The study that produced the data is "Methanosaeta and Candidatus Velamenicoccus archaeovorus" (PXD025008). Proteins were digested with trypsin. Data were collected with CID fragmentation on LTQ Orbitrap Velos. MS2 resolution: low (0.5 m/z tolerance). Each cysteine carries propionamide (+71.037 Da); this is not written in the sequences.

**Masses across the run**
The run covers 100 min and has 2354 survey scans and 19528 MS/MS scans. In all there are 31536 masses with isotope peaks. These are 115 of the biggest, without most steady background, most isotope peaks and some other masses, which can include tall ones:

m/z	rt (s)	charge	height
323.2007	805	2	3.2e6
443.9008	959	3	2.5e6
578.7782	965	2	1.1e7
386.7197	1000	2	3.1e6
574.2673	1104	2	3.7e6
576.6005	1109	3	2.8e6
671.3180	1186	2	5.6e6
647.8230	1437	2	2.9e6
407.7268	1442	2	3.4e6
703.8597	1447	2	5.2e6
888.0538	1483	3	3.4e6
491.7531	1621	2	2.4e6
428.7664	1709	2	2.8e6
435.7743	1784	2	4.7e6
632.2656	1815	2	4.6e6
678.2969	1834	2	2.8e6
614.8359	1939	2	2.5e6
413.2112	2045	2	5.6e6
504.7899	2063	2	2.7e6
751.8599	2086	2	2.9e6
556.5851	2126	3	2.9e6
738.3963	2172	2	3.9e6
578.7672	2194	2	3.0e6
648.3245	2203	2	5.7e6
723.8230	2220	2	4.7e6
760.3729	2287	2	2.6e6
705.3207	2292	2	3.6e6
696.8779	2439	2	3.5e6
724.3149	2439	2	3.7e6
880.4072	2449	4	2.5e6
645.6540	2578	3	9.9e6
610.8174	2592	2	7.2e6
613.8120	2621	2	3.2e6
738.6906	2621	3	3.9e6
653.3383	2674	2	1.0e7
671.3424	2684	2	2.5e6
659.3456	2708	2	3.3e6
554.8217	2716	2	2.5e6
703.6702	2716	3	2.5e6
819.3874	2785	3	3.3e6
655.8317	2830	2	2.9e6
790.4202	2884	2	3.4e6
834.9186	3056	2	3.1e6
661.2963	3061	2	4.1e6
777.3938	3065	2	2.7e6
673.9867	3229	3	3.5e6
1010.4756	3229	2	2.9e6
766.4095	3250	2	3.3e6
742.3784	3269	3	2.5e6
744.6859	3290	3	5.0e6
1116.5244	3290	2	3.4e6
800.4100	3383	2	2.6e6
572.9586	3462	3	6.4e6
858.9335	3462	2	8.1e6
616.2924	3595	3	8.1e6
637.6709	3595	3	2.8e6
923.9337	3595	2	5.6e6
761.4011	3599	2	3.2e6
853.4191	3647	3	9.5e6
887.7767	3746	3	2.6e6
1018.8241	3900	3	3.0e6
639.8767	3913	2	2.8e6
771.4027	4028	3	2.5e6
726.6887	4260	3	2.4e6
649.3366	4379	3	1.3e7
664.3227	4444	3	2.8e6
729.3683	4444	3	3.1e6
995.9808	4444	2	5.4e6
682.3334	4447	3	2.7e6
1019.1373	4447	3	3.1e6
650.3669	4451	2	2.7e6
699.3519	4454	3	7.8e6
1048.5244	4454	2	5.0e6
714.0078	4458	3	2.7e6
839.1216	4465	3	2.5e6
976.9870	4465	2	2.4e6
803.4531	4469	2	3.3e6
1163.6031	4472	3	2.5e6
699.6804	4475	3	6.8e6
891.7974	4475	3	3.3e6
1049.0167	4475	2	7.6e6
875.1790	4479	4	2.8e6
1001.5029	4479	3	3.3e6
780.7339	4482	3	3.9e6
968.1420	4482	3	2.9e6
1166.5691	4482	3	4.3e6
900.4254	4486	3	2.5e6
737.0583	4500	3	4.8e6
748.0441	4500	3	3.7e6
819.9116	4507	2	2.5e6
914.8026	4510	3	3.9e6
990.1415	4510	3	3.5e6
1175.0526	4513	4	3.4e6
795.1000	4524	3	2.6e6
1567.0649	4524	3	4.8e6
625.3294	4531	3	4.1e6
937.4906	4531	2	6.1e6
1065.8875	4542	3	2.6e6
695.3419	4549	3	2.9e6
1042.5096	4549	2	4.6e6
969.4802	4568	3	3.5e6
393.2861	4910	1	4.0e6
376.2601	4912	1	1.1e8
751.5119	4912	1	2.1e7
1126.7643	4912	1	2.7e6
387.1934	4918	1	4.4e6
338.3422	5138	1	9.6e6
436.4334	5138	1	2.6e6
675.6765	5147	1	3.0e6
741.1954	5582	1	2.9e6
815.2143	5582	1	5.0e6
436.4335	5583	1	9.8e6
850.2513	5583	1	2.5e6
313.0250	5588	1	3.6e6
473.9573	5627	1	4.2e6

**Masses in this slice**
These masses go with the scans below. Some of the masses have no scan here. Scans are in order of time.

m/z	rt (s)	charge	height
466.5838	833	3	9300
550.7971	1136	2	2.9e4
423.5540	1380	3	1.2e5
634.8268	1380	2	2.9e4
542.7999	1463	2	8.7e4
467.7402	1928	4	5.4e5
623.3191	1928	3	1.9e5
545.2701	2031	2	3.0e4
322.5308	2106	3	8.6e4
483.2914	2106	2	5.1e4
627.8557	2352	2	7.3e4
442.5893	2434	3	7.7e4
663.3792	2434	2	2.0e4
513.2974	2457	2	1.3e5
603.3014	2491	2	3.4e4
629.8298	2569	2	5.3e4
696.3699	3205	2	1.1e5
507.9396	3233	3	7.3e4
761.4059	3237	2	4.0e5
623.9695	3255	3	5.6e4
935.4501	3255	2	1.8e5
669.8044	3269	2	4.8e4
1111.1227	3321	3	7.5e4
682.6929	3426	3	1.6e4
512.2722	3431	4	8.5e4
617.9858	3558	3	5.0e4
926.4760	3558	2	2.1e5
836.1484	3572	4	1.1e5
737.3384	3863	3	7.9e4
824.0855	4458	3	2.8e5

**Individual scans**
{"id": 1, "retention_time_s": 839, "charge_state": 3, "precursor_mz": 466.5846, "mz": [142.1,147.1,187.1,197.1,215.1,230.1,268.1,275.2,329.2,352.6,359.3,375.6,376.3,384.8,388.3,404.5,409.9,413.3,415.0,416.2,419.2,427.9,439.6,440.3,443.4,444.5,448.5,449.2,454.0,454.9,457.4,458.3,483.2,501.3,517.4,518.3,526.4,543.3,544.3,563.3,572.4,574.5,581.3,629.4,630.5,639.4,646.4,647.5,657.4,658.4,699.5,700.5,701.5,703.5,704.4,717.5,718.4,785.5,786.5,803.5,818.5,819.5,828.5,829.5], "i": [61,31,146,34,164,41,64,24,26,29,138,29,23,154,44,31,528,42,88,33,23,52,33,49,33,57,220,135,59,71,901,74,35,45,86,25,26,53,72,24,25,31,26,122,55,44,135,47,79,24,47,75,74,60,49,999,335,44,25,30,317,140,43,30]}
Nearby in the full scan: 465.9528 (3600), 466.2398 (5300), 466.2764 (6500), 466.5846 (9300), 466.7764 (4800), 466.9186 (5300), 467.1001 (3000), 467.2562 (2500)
Best hit: HINESITEQAKK
Confidence: fair, 75%
Peak assignments:
  147.1 y1
  275.2 y2
  517.4 y9^2
  563.3 b5-18
  574.5 y10^2
  581.3 b5

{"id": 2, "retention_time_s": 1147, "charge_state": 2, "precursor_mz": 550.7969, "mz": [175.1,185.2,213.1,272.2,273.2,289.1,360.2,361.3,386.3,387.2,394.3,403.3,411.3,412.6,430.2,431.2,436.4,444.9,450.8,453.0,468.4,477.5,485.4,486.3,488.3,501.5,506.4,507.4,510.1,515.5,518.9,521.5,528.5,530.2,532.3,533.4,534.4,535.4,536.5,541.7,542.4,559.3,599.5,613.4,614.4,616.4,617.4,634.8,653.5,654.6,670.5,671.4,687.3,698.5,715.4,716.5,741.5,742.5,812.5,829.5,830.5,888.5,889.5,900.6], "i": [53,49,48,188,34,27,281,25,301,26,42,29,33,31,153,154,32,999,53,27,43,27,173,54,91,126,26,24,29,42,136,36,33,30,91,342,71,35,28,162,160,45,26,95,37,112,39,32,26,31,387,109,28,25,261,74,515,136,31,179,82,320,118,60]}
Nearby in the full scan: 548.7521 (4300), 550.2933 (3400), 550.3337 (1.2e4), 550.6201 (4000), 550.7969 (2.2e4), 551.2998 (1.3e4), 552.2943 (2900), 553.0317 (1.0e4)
Best hit: VIM[Oxidation]AGQVNPR
Confidence: firm, 99%
Peak assignments:
  175.1 y1
  185.2 a2
  272.2 y2
  360.2 b3
  361.3 b3 iso1
  386.3 y3
  387.2 y3 iso1
  403.3 a4
  431.2 b4
  444.9 y8^2
  468.4 y4-17
  485.4 y4
  486.3 y4 iso1
  488.3 b5
  501.5 y9^2
  613.4 y5
  614.4 y5 iso1
  616.4 b6
  617.4 b6 iso1
  670.5 y6
  671.4 y6 iso1
  698.5 b7-17
  715.4 b7
  716.5 b7 iso1
  741.5 y7
  742.5 y7 iso1
  812.5 b8-17
  829.5 b8
  830.5 b8 iso1
  888.5 y8
  889.5 y8 iso1

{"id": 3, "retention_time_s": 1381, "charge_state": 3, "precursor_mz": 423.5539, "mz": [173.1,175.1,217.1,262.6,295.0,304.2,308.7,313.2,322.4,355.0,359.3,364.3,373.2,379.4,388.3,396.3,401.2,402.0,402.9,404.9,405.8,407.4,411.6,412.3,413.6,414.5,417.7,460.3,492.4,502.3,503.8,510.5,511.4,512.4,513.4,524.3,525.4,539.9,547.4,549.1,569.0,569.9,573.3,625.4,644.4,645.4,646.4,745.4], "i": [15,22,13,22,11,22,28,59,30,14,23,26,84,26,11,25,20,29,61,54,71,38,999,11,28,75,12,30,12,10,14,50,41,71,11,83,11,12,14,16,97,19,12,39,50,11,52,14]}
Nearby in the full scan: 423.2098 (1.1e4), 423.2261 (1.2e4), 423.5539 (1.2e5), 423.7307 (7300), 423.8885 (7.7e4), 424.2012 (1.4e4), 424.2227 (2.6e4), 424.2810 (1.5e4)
Best hit: ATKEDVTTTFR
Confidence: good, 95%
Peak assignments:
  175.1 y1
  313.2 y5^2
  322.4 y2
  373.2 b7^2
  411.6 y7-18^2 or y7-17^2
  524.3 y4
  525.4 y4 iso1
  625.4 y5
  644.4 b6
  645.4 b6 iso1

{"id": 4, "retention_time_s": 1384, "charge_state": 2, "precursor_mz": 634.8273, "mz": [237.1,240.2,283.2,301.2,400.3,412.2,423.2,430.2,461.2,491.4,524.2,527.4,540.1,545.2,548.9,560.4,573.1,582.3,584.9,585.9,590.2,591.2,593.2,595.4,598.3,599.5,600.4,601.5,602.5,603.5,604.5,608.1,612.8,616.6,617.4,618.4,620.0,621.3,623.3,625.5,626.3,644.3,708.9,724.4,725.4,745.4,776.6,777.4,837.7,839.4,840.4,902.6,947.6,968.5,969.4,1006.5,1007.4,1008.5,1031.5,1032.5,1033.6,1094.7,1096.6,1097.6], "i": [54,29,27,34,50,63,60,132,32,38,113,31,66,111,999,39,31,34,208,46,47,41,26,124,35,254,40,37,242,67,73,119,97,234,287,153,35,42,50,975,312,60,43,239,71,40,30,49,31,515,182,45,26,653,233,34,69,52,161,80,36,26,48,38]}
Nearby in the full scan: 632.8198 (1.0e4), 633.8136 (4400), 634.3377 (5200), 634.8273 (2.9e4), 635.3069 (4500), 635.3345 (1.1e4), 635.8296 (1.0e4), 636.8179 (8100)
Best hit: ATKEDVTTTFR
Confidence: firm, 99%
Peak assignments:
  283.2 b3-18
  301.2 b3
  412.2 b4-18
  423.2 y3
  430.2 b4
  524.2 y4
  545.2 b5
  548.9 y9^2
  599.5 y10^2
  644.3 b6
  724.4 y6
  725.4 y6 iso1
  745.4 b7
  839.4 y7
  840.4 y7 iso1
  947.6 b9
  968.5 y8
  969.4 y8 iso1
  1094.7 b10
  1096.6 y9
  1097.6 y9 iso1

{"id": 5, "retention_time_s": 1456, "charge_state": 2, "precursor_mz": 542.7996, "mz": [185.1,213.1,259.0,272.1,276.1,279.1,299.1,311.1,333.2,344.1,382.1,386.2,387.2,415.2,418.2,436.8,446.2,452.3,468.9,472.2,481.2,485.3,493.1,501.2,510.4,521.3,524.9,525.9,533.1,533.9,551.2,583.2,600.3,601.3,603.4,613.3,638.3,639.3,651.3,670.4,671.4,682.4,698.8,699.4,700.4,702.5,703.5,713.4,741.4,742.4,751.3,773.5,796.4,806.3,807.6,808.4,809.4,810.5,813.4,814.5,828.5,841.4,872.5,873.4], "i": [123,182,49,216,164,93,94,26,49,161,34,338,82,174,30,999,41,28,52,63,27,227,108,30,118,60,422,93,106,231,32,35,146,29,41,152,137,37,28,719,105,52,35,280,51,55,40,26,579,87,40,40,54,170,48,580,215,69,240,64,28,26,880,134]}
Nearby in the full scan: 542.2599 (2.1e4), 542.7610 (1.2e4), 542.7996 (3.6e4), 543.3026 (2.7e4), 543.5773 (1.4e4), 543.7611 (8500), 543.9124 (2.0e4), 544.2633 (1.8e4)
Relative to scan 2, the neutral mass is about 15.99 Da lighter. Shared peaks include that scan's y2, y3, y4, y5, y6 and y7. Shifted by that mass: scan 2's b3 to 344.1, b4 to 415.2, b5 to 472.2, b6 to 600.3, b7 to 699.4.
Best hit: VIMAGQVNPR
Confidence: firm, 99%
Peak assignments:
  185.1 a2
  213.1 b2
  272.1 y2
  344.1 b3
  386.2 y3
  415.2 b4
  436.8 y8^2
  472.2 b5
  485.3 y4
  533.9 p-18^2
  583.2 b6-17
  600.3 b6
  601.3 b6 iso1
  613.3 y5
  670.4 y6
  671.4 y6 iso1
  682.4 b7-17
  699.4 b7
  700.4 b7 iso1
  741.4 y7
  742.4 y7 iso1
  796.4 b8-17
  813.4 b8
  814.5 b8 iso1
  872.5 y8
  873.4 y8 iso1

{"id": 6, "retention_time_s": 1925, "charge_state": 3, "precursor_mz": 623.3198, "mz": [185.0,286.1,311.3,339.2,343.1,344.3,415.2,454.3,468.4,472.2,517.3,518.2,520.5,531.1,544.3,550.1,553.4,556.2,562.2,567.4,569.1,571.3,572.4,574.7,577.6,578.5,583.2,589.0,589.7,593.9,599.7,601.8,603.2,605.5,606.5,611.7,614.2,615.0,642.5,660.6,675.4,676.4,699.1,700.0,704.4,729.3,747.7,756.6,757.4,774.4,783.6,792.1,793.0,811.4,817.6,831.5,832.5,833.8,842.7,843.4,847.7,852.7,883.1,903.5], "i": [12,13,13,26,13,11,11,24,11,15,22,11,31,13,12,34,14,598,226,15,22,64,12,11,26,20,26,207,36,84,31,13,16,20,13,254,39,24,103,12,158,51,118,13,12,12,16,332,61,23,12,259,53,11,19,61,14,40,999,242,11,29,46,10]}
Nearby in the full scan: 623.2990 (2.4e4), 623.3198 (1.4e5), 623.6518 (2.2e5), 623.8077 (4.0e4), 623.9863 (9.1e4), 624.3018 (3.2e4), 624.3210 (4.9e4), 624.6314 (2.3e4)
Best hit: ALTADLEDNEEAKHIAK
Confidence: firm, 99%
Peak assignments:
  339.2 b4-18
  520.5 y9^2
  556.2 y15-18^3
  562.2 y15^3
  593.9 y16-18^3
  599.7 y16^3
  642.5 y11^2
  699.1 y12^2
  756.6 y13^2
  792.1 y14^2
  842.7 y15^2

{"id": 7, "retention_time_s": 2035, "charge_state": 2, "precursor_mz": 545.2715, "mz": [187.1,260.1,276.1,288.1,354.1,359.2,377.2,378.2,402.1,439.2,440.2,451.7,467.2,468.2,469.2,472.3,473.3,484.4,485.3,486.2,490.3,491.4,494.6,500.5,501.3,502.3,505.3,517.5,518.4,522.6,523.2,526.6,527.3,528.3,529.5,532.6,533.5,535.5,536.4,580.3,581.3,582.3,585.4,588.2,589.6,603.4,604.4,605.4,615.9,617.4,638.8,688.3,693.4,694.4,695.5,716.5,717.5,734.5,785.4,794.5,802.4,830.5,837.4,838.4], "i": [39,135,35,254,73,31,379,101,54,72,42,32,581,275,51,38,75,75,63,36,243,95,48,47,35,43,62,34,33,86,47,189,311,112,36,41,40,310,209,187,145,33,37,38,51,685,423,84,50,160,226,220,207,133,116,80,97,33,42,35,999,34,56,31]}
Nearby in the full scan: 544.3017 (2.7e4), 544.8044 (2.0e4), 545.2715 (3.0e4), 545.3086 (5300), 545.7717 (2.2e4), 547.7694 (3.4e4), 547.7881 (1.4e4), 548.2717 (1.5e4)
Best hit: TWNADEVVR
Confidence: good, 85%
Peak assignments:
  260.1 a2
  288.1 b2
  402.1 b3
  473.3 b4
  484.4 y4-18
  502.3 y4
  588.2 b5
  617.4 y5
  688.3 y6
  785.4 y7-17
  802.4 y7

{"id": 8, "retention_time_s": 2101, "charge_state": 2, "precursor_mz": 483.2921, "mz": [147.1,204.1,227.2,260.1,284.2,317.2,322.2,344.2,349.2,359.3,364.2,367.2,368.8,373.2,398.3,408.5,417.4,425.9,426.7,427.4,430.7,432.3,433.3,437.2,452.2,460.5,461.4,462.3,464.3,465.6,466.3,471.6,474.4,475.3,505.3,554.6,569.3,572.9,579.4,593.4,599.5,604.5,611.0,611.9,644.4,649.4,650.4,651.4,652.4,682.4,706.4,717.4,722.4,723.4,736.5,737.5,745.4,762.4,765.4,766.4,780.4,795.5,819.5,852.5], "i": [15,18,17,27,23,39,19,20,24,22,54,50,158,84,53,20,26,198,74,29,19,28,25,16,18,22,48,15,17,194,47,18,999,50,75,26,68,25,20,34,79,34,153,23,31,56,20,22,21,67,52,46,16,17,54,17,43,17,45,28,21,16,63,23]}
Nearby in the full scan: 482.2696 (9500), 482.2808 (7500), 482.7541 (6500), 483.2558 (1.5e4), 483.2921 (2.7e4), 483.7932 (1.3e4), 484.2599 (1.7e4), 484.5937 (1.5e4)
Best hit: IGILHDIGK
Confidence: firm, 99%
Peak assignments:
  147.1 y1
  284.2 b3
  317.2 y3
  398.3 y7^2
  432.3 y4
  474.4 p-18^2
  569.3 y5
  649.4 b6
  650.4 b6 iso1
  682.4 y6
  762.4 b7
  819.5 b8
  852.5 y8

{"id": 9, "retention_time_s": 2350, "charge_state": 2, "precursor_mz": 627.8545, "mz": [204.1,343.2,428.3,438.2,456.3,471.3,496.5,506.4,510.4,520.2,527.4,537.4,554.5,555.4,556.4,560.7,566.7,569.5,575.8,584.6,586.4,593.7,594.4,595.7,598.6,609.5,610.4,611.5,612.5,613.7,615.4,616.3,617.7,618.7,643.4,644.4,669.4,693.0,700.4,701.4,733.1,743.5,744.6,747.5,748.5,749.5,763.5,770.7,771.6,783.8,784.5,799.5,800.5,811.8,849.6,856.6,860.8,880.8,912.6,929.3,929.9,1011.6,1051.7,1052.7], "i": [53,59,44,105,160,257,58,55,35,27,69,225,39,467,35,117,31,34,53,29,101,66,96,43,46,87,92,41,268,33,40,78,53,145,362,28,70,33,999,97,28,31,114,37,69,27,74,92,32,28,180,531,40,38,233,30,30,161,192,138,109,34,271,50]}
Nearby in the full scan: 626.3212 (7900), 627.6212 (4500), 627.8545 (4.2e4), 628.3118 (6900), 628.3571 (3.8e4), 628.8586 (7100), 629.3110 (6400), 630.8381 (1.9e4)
Best hit: GSVVLVGGDPGIGK
Confidence: firm, 99%
Peak assignments:
  204.1 y2
  343.2 b4
  428.3 a5
  438.2 b5-18
  456.3 b5
  471.3 y5
  506.4 y11^2
  527.4 a6
  537.4 b6-18
  555.4 b6
  556.4 b6 iso1
  569.5 y6-17
  586.4 y6
  594.4 b7-18
  612.5 b7
  643.4 y7
  644.4 y7 iso1
  669.4 b8
  700.4 y8
  701.4 y8 iso1
  784.5 b9
  799.5 y9
  800.5 y9 iso1
  912.6 y10
  1011.6 y11
  1051.7 b12
  1052.7 b12 iso1

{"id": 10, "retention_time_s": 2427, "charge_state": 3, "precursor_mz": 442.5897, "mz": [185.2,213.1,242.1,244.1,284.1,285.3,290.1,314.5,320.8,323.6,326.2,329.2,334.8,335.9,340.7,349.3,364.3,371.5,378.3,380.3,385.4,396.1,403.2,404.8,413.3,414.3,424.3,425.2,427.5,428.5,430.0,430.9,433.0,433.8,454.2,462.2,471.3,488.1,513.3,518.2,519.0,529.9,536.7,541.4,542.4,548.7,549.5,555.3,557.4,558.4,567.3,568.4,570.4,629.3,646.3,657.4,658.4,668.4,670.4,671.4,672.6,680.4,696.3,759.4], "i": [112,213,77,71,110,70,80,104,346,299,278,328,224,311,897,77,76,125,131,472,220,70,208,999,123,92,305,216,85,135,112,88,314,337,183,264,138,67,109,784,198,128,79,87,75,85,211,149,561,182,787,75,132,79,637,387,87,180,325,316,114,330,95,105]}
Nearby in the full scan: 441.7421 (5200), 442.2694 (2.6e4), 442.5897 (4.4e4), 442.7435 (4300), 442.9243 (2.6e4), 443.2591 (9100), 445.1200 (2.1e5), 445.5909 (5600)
Best hit: RPSLILQDIDR
Confidence: firm, 99%
Peak assignments:
  284.1 b5^2
  290.1 y2
  323.6 y5^2
  340.7 b6^2
  380.3 y6^2
  403.2 y3
  404.8 b7^2
  454.2 b4
  462.2 b8^2
  518.2 y4
  536.7 y9^2
  567.3 b5
  568.4 b5 iso1
  629.3 y5-17
  646.3 y5
  680.4 b6
  759.4 y6

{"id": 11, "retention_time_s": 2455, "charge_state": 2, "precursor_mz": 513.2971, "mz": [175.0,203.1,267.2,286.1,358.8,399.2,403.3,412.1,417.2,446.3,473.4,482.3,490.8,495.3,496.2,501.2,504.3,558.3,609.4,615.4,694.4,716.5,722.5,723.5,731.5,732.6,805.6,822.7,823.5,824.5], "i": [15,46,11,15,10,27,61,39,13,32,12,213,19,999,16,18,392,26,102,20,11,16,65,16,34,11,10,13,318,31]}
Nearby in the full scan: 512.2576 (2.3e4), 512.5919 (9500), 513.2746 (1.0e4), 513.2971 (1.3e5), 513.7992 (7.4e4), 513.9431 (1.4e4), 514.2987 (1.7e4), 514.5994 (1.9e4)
Best hit: TTTLYSVLK
Confidence: firm, 99%
Peak assignments:
  203.1 b2
  399.2 b4-18
  403.3 y7-18^2
  446.3 y4
  504.3 p-18^2
  609.4 y5
  722.5 y6
  723.5 y6 iso1
  823.5 y7
  824.5 y7 iso1

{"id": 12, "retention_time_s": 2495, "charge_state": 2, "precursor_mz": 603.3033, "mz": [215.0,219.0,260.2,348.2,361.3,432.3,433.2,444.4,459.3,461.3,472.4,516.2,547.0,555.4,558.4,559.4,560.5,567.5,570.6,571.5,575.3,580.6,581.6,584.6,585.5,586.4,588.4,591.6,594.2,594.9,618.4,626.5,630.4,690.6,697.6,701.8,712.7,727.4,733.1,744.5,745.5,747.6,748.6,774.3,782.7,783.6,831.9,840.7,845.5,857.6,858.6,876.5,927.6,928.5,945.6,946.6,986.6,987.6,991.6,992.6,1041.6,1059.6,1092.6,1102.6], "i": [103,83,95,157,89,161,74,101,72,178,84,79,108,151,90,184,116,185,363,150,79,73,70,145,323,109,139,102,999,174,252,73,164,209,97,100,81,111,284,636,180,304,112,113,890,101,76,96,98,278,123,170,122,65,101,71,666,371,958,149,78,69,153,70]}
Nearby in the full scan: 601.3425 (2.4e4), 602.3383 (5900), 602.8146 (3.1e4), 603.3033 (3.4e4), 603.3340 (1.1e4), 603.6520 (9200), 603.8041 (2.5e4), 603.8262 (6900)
Best hit: LTDEEWATIK
Confidence: firm, 99%
Peak assignments:
  260.2 y2
  361.3 y3
  432.3 y4
  459.3 b4
  547.0 y9^2
  588.4 b5
  594.2 p-18^2
  618.4 y5
  747.6 y6
  748.6 y6 iso1
  774.3 b6
  845.5 b7
  876.5 y7
  991.6 y8
  992.6 y8 iso1
  1041.6 b9-18
  1059.6 b9
  1092.6 y9

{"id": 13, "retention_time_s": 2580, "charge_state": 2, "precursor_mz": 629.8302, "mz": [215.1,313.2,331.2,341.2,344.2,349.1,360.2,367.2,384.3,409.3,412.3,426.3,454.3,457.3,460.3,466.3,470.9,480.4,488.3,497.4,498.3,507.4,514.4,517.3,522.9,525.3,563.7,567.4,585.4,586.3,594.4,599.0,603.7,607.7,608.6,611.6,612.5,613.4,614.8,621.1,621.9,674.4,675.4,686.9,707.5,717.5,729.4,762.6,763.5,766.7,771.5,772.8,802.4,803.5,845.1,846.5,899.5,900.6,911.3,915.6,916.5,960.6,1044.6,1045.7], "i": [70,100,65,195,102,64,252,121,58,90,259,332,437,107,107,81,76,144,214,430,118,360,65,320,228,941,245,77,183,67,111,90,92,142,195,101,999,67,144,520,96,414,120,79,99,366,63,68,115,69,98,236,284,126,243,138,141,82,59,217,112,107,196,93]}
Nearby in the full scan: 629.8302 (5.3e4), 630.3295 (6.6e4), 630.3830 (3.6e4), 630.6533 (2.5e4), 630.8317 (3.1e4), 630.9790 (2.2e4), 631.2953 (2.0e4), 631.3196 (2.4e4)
Best hit: TLELQWQGQR
Confidence: firm, 99%
Peak assignments:
  215.1 b2
  344.2 b3
  360.2 y3
  457.3 b4
  488.3 y4
  522.9 y8^2
  567.4 b5-18
  585.4 b5
  586.3 b5 iso1
  621.1 p-18^2
  674.4 y5
  675.4 y5 iso1
  771.5 b6
  802.4 y6
  803.5 y6 iso1
  899.5 b7
  900.6 b7 iso1
  915.6 y7
  916.5 y7 iso1
  1044.6 y8
  1045.7 y8 iso1

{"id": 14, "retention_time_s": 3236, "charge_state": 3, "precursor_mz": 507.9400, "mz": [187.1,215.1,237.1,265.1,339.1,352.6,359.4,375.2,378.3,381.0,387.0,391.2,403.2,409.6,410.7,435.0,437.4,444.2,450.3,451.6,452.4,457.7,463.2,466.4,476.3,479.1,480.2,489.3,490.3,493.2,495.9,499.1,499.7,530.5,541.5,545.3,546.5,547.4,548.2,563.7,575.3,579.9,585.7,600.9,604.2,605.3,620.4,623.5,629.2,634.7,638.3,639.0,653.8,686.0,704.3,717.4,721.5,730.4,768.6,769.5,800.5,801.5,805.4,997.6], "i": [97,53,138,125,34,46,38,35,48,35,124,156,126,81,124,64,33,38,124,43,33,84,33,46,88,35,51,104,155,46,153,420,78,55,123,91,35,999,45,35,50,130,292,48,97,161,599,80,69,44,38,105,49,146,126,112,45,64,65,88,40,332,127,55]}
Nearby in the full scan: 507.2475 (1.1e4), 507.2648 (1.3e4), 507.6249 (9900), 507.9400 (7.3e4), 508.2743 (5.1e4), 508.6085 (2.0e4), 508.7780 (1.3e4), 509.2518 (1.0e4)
Best hit: TYIEPLTVESLEK
Confidence: firm, 99%
Peak assignments:
  237.1 a2
  265.1 b2
  352.6 y6^2
  378.3 b3
  403.2 y7^2
  409.6 b7^2
  450.3 b8-18^2
  476.3 y4
  604.2 b5
  605.3 y5
  620.4 y11-18^2
  704.3 y6
  717.4 b6
  805.4 y7
  997.6 y9-18

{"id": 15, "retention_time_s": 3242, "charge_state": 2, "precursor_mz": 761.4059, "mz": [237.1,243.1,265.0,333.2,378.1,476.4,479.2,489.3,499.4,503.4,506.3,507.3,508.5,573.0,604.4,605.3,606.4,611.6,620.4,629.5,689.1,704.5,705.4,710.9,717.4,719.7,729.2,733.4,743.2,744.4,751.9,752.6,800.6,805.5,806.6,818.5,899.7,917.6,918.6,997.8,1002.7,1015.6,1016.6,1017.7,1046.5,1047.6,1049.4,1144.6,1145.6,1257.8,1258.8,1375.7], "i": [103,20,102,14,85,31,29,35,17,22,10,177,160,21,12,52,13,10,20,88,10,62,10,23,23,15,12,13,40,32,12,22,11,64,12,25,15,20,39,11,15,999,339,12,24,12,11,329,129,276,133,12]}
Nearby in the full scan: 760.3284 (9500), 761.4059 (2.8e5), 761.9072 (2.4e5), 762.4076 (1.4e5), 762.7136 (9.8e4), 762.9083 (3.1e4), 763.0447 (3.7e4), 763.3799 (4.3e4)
Same neutral mass as scan 14, in a different charge state and at about the same time. Shared peaks include scan 14's b2, b3, b6, y4, y5, y6 and y7.
Best hit: TYIEPLTVESLEK
Confidence: firm, 99%
Peak assignments:
  237.1 a2
  265.0 b2
  378.1 b3
  476.4 y4
  479.2 a4
  489.3 b4-18
  507.3 b4
  573.0 y10^2
  605.3 y5
  606.4 y5 iso1
  620.4 y11-18^2
  629.5 y11^2
  704.5 y6
  705.4 y6 iso1
  710.9 y12^2
  717.4 b6
  752.6 p-18^2
  805.5 y7
  806.6 y7 iso1
  818.5 b7
  917.6 b8
  918.6 y8
  1015.6 y9
  1016.6 y9 iso1
  1046.5 b9
  1047.6 b9 iso1
  1144.6 y10
  1145.6 y10 iso1
  1257.8 y11
  1258.8 y11 iso1

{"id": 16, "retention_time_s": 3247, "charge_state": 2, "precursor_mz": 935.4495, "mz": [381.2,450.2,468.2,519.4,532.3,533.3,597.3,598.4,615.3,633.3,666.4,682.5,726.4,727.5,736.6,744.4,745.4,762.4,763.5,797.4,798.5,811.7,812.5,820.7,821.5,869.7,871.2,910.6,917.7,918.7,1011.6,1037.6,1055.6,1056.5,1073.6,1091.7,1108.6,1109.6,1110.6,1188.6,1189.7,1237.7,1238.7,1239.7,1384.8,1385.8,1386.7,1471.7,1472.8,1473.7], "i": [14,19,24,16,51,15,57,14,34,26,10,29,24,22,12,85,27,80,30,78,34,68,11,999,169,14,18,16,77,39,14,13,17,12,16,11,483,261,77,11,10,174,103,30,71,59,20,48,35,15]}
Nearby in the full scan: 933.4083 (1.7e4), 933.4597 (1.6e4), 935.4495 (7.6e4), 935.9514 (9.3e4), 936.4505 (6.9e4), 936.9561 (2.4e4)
Best hit: ETPASFEPTIDYCVVK
Confidence: firm, 99%
Peak assignments:
  381.2 b4-18
  468.2 b5-18
  615.3 b6-18
  633.3 b6
  682.5 y5
  744.4 b7-18
  745.4 b7-18 iso1
  762.4 b7
  763.5 b7 iso1
  797.4 y6
  798.5 y6 iso1
  820.7 y14^2
  910.6 y7
  1055.6 b10-18
  1056.5 b10-18 iso1
  1108.6 y9
  1109.6 y9 iso1
  1188.6 b11
  1189.7 b11 iso1
  1237.7 y10
  1238.7 y10 iso1
  1384.8 y11
  1385.8 y11 iso1
  1471.7 y12
  1472.8 y12 iso1

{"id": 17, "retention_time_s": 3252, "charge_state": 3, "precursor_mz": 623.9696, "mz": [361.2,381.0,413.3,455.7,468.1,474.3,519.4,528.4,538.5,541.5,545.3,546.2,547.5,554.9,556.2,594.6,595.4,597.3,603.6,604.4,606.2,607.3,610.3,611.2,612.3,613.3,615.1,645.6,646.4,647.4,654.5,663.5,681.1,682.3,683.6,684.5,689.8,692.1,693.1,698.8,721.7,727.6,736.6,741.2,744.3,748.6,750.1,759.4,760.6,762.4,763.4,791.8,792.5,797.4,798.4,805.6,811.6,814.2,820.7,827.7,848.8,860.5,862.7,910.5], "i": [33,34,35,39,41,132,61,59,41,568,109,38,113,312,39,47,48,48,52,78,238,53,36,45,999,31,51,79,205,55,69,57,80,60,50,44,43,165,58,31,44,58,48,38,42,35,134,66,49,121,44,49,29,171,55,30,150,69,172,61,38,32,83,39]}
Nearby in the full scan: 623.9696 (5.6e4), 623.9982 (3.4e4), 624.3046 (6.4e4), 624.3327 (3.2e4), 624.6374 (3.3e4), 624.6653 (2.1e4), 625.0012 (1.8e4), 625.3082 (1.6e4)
The same neutral mass as scan 16, at another charge and at about the same time. The peaks in common include scan 16's b7, y6, y7 and y14^2.
Best hit: ETPASFEPTIDYCVVK
Confidence: firm, 99%
Peak assignments:
  519.4 y4
  554.9 y9^2
  762.4 b7
  797.4 y6
  798.4 y6 iso1
  811.6 y14-18^2
  820.7 y14^2
  862.7 b15^2 or y15-17^2
  910.5 y7

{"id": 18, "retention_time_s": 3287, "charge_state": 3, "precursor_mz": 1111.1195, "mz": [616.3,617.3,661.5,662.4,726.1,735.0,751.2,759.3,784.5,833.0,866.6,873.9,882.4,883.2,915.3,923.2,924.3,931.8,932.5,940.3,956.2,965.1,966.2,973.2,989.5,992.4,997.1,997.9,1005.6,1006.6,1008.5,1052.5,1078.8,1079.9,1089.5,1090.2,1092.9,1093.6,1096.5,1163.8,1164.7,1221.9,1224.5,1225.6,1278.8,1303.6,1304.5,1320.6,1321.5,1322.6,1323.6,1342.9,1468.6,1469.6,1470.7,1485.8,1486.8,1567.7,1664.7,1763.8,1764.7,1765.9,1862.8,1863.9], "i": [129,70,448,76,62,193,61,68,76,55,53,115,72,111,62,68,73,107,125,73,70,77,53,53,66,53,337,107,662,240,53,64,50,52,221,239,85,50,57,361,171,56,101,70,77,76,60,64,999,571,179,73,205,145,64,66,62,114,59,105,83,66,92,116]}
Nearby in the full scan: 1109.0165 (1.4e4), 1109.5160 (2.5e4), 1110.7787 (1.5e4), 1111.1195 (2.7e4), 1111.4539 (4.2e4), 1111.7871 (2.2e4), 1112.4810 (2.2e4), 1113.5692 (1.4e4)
Best hit: unassigned

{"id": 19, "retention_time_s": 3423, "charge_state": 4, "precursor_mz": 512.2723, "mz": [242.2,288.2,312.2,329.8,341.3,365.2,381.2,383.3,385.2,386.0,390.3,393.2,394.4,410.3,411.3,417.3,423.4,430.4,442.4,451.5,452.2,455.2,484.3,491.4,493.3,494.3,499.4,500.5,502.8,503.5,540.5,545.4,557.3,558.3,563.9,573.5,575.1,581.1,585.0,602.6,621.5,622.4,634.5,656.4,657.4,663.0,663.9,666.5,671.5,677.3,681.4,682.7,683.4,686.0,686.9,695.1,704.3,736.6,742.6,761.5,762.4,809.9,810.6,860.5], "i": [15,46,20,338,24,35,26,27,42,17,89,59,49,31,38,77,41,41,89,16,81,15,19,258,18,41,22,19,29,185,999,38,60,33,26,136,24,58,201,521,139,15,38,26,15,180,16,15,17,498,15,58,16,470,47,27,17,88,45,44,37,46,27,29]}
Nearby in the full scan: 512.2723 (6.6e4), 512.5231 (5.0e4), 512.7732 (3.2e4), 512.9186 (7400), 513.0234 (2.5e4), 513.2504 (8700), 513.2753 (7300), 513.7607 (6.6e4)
Best hit: QLSVFFGVHEDEIKELR
Confidence: firm, 99%
Peak assignments:
  288.2 y2
  312.2 b3-17
  329.8 y5^2
  390.3 y9^3 or b7^2
  410.3 b4-18
  417.3 y3
  442.4 y11^3
  452.2 y7^2
  491.4 y12^3
  540.5 y13^3
  545.4 y4
  557.3 b5-18
  585.0 y9^2
  602.6 y15^3
  621.5 b11-18^2
  663.0 y11^2
  686.0 b12-18^2
  695.1 b12^2
  736.6 y12^2
  761.5 b7-18
  809.9 y13^2

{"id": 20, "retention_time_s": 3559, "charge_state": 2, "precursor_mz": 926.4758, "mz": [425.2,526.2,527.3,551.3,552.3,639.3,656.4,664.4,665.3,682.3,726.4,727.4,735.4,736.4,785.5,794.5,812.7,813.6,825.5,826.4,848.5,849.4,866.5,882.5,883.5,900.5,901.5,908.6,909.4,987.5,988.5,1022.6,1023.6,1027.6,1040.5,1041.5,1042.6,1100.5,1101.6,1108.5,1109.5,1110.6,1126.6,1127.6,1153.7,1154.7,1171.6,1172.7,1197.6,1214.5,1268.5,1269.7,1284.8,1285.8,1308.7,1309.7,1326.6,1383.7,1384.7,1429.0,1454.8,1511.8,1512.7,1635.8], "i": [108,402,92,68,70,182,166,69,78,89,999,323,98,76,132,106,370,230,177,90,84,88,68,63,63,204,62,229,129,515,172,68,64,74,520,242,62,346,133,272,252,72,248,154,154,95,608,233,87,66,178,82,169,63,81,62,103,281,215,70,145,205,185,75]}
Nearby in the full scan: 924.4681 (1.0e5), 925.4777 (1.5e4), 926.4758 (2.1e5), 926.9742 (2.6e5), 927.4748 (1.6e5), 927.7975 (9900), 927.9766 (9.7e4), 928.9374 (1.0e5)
Best hit: GGILGADDINTVSLTYSR
Confidence: firm, 99%
Peak assignments:
  425.2 y3
  526.2 y4
  527.3 y4 iso1
  639.3 y5
  682.3 b8-17
  726.4 y6
  727.4 y6 iso1
  794.5 b9-18
  812.7 y15^2 or b9
  825.5 y7
  826.4 y7 iso1
  1022.6 y9-18
  1027.6 b11
  1040.5 y9
  1041.5 y9 iso1
  1108.5 b12-18
  1126.6 b12
  1127.6 b12 iso1
  1153.7 y10
  1154.7 y10 iso1
  1268.5 y11
  1269.7 y11 iso1
  1308.7 b14-18
  1326.6 b14
  1383.7 y12
  1384.7 y12 iso1
  1454.8 y13
  1511.8 y14
  1512.7 y14 iso1

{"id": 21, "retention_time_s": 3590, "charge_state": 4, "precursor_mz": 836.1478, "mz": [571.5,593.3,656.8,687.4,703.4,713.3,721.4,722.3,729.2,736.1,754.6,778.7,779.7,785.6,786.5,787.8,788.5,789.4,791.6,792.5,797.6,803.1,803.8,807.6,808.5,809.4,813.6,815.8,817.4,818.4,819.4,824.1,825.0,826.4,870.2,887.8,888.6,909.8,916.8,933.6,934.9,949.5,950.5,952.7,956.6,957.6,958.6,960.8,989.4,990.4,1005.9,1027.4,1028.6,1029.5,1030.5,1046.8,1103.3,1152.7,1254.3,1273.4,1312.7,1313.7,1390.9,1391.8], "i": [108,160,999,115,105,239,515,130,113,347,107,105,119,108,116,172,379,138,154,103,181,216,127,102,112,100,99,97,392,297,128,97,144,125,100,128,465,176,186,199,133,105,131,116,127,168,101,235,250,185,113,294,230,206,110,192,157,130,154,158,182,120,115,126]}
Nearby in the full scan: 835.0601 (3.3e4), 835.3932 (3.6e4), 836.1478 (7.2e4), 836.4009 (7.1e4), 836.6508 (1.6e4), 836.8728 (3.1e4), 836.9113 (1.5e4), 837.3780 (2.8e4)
Best hit: unidentified

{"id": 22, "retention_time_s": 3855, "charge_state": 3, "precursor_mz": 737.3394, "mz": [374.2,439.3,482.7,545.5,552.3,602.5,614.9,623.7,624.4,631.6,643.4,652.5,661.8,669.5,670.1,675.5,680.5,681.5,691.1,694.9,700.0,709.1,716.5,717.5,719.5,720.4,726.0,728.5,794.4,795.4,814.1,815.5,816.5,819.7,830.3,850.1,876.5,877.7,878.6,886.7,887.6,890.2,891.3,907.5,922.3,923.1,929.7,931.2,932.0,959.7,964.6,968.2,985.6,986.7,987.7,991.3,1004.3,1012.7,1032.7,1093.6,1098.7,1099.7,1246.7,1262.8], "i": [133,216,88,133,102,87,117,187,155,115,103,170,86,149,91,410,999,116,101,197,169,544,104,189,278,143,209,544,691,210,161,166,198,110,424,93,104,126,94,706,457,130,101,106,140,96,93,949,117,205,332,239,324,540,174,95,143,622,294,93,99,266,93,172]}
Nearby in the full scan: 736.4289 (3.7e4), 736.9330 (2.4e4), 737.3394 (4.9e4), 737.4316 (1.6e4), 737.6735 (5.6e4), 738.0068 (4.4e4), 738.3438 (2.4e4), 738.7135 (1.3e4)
Best hit: DAYSFDRDFEGLNQIYEK
Confidence: firm, 99%
Peak assignments:
  439.3 y3
  552.3 y4
  623.7 b10^2
  652.5 b11^2
  675.5 y16^3
  680.5 y5
  681.5 y5 iso1
  709.1 b12^2
  794.4 y6
  795.4 y6 iso1
  814.1 y13^2
  830.3 b14^2
  886.7 b15^2
  907.5 y7
  931.2 y15^2
  964.6 y8
  968.2 b16^2
  1012.7 y16^2
  1032.7 b17^2
  1093.6 y9
  1246.7 b10

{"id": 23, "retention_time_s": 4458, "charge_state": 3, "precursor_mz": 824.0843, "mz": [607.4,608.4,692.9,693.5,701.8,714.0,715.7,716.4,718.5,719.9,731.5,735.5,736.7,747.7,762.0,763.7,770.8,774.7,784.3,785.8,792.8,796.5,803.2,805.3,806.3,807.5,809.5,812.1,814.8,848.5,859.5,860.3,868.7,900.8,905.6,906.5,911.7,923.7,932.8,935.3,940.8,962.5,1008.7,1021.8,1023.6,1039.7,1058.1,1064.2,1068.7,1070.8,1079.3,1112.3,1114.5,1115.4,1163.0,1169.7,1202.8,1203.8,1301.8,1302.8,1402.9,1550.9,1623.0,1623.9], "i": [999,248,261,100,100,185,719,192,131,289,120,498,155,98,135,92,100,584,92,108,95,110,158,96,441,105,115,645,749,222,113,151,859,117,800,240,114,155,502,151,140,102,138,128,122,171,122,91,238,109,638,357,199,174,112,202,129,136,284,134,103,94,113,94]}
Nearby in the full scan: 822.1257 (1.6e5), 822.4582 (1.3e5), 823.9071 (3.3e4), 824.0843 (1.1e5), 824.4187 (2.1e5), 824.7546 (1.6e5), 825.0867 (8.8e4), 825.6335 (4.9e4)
Best hit: ELAPETGLDLYVTYGIQPDFTK
Confidence: good, 90%
Peak assignments:
  607.4 y5
  608.4 y5 iso1
  716.4 y12^2
  735.5 y6
  774.7 b14-18^2
  803.2 b15-18^2
  812.1 b15^2
  848.5 y7
  868.7 b16^2
  905.6 y8
  906.5 y8 iso1
  923.7 b17-18^2
  932.8 b17^2
  1039.7 b10
  1068.7 y9
  1079.3 y19^2
  1112.3 b20^2
  1169.7 y10
  1202.8 b11
  1301.8 b12
  1302.8 b12 iso1
  1402.9 b13
  1623.0 b15
  1623.9 b15 iso1

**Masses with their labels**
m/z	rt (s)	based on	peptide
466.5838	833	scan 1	HINESITEQAKK (uncertain)
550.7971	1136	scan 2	VIM[Oxidation]AGQVNPR
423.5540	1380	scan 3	ATKEDVTTTFR
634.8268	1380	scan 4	ATKEDVTTTFR
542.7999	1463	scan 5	VIMAGQVNPR
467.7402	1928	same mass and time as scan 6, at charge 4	ALTADLEDNEEAKHIAK
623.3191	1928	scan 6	ALTADLEDNEEAKHIAK
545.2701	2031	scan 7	TWNADEVVR
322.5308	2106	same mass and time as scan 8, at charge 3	IGILHDIGK
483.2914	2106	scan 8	IGILHDIGK
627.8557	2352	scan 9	GSVVLVGGDPGIGK
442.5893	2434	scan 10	RPSLILQDIDR
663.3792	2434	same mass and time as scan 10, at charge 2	RPSLILQDIDR
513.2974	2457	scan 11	TTTLYSVLK
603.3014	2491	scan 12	LTDEEWATIK
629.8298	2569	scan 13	TLELQWQGQR
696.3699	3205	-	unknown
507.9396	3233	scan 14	TYIEPLTVESLEK
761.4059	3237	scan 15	TYIEPLTVESLEK
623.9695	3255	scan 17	ETPASFEPTIDYCVVK
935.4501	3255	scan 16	ETPASFEPTIDYCVVK
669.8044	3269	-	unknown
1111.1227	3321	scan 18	unknown
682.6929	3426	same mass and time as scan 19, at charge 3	QLSVFFGVHEDEIKELR
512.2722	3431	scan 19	QLSVFFGVHEDEIKELR
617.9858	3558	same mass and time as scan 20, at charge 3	GGILGADDINTVSLTYSR
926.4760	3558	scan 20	GGILGADDINTVSLTYSR
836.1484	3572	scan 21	unknown
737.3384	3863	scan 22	DAYSFDRDFEGLNQIYEK
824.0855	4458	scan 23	ELAPETGLDLYVTYGIQPDFTK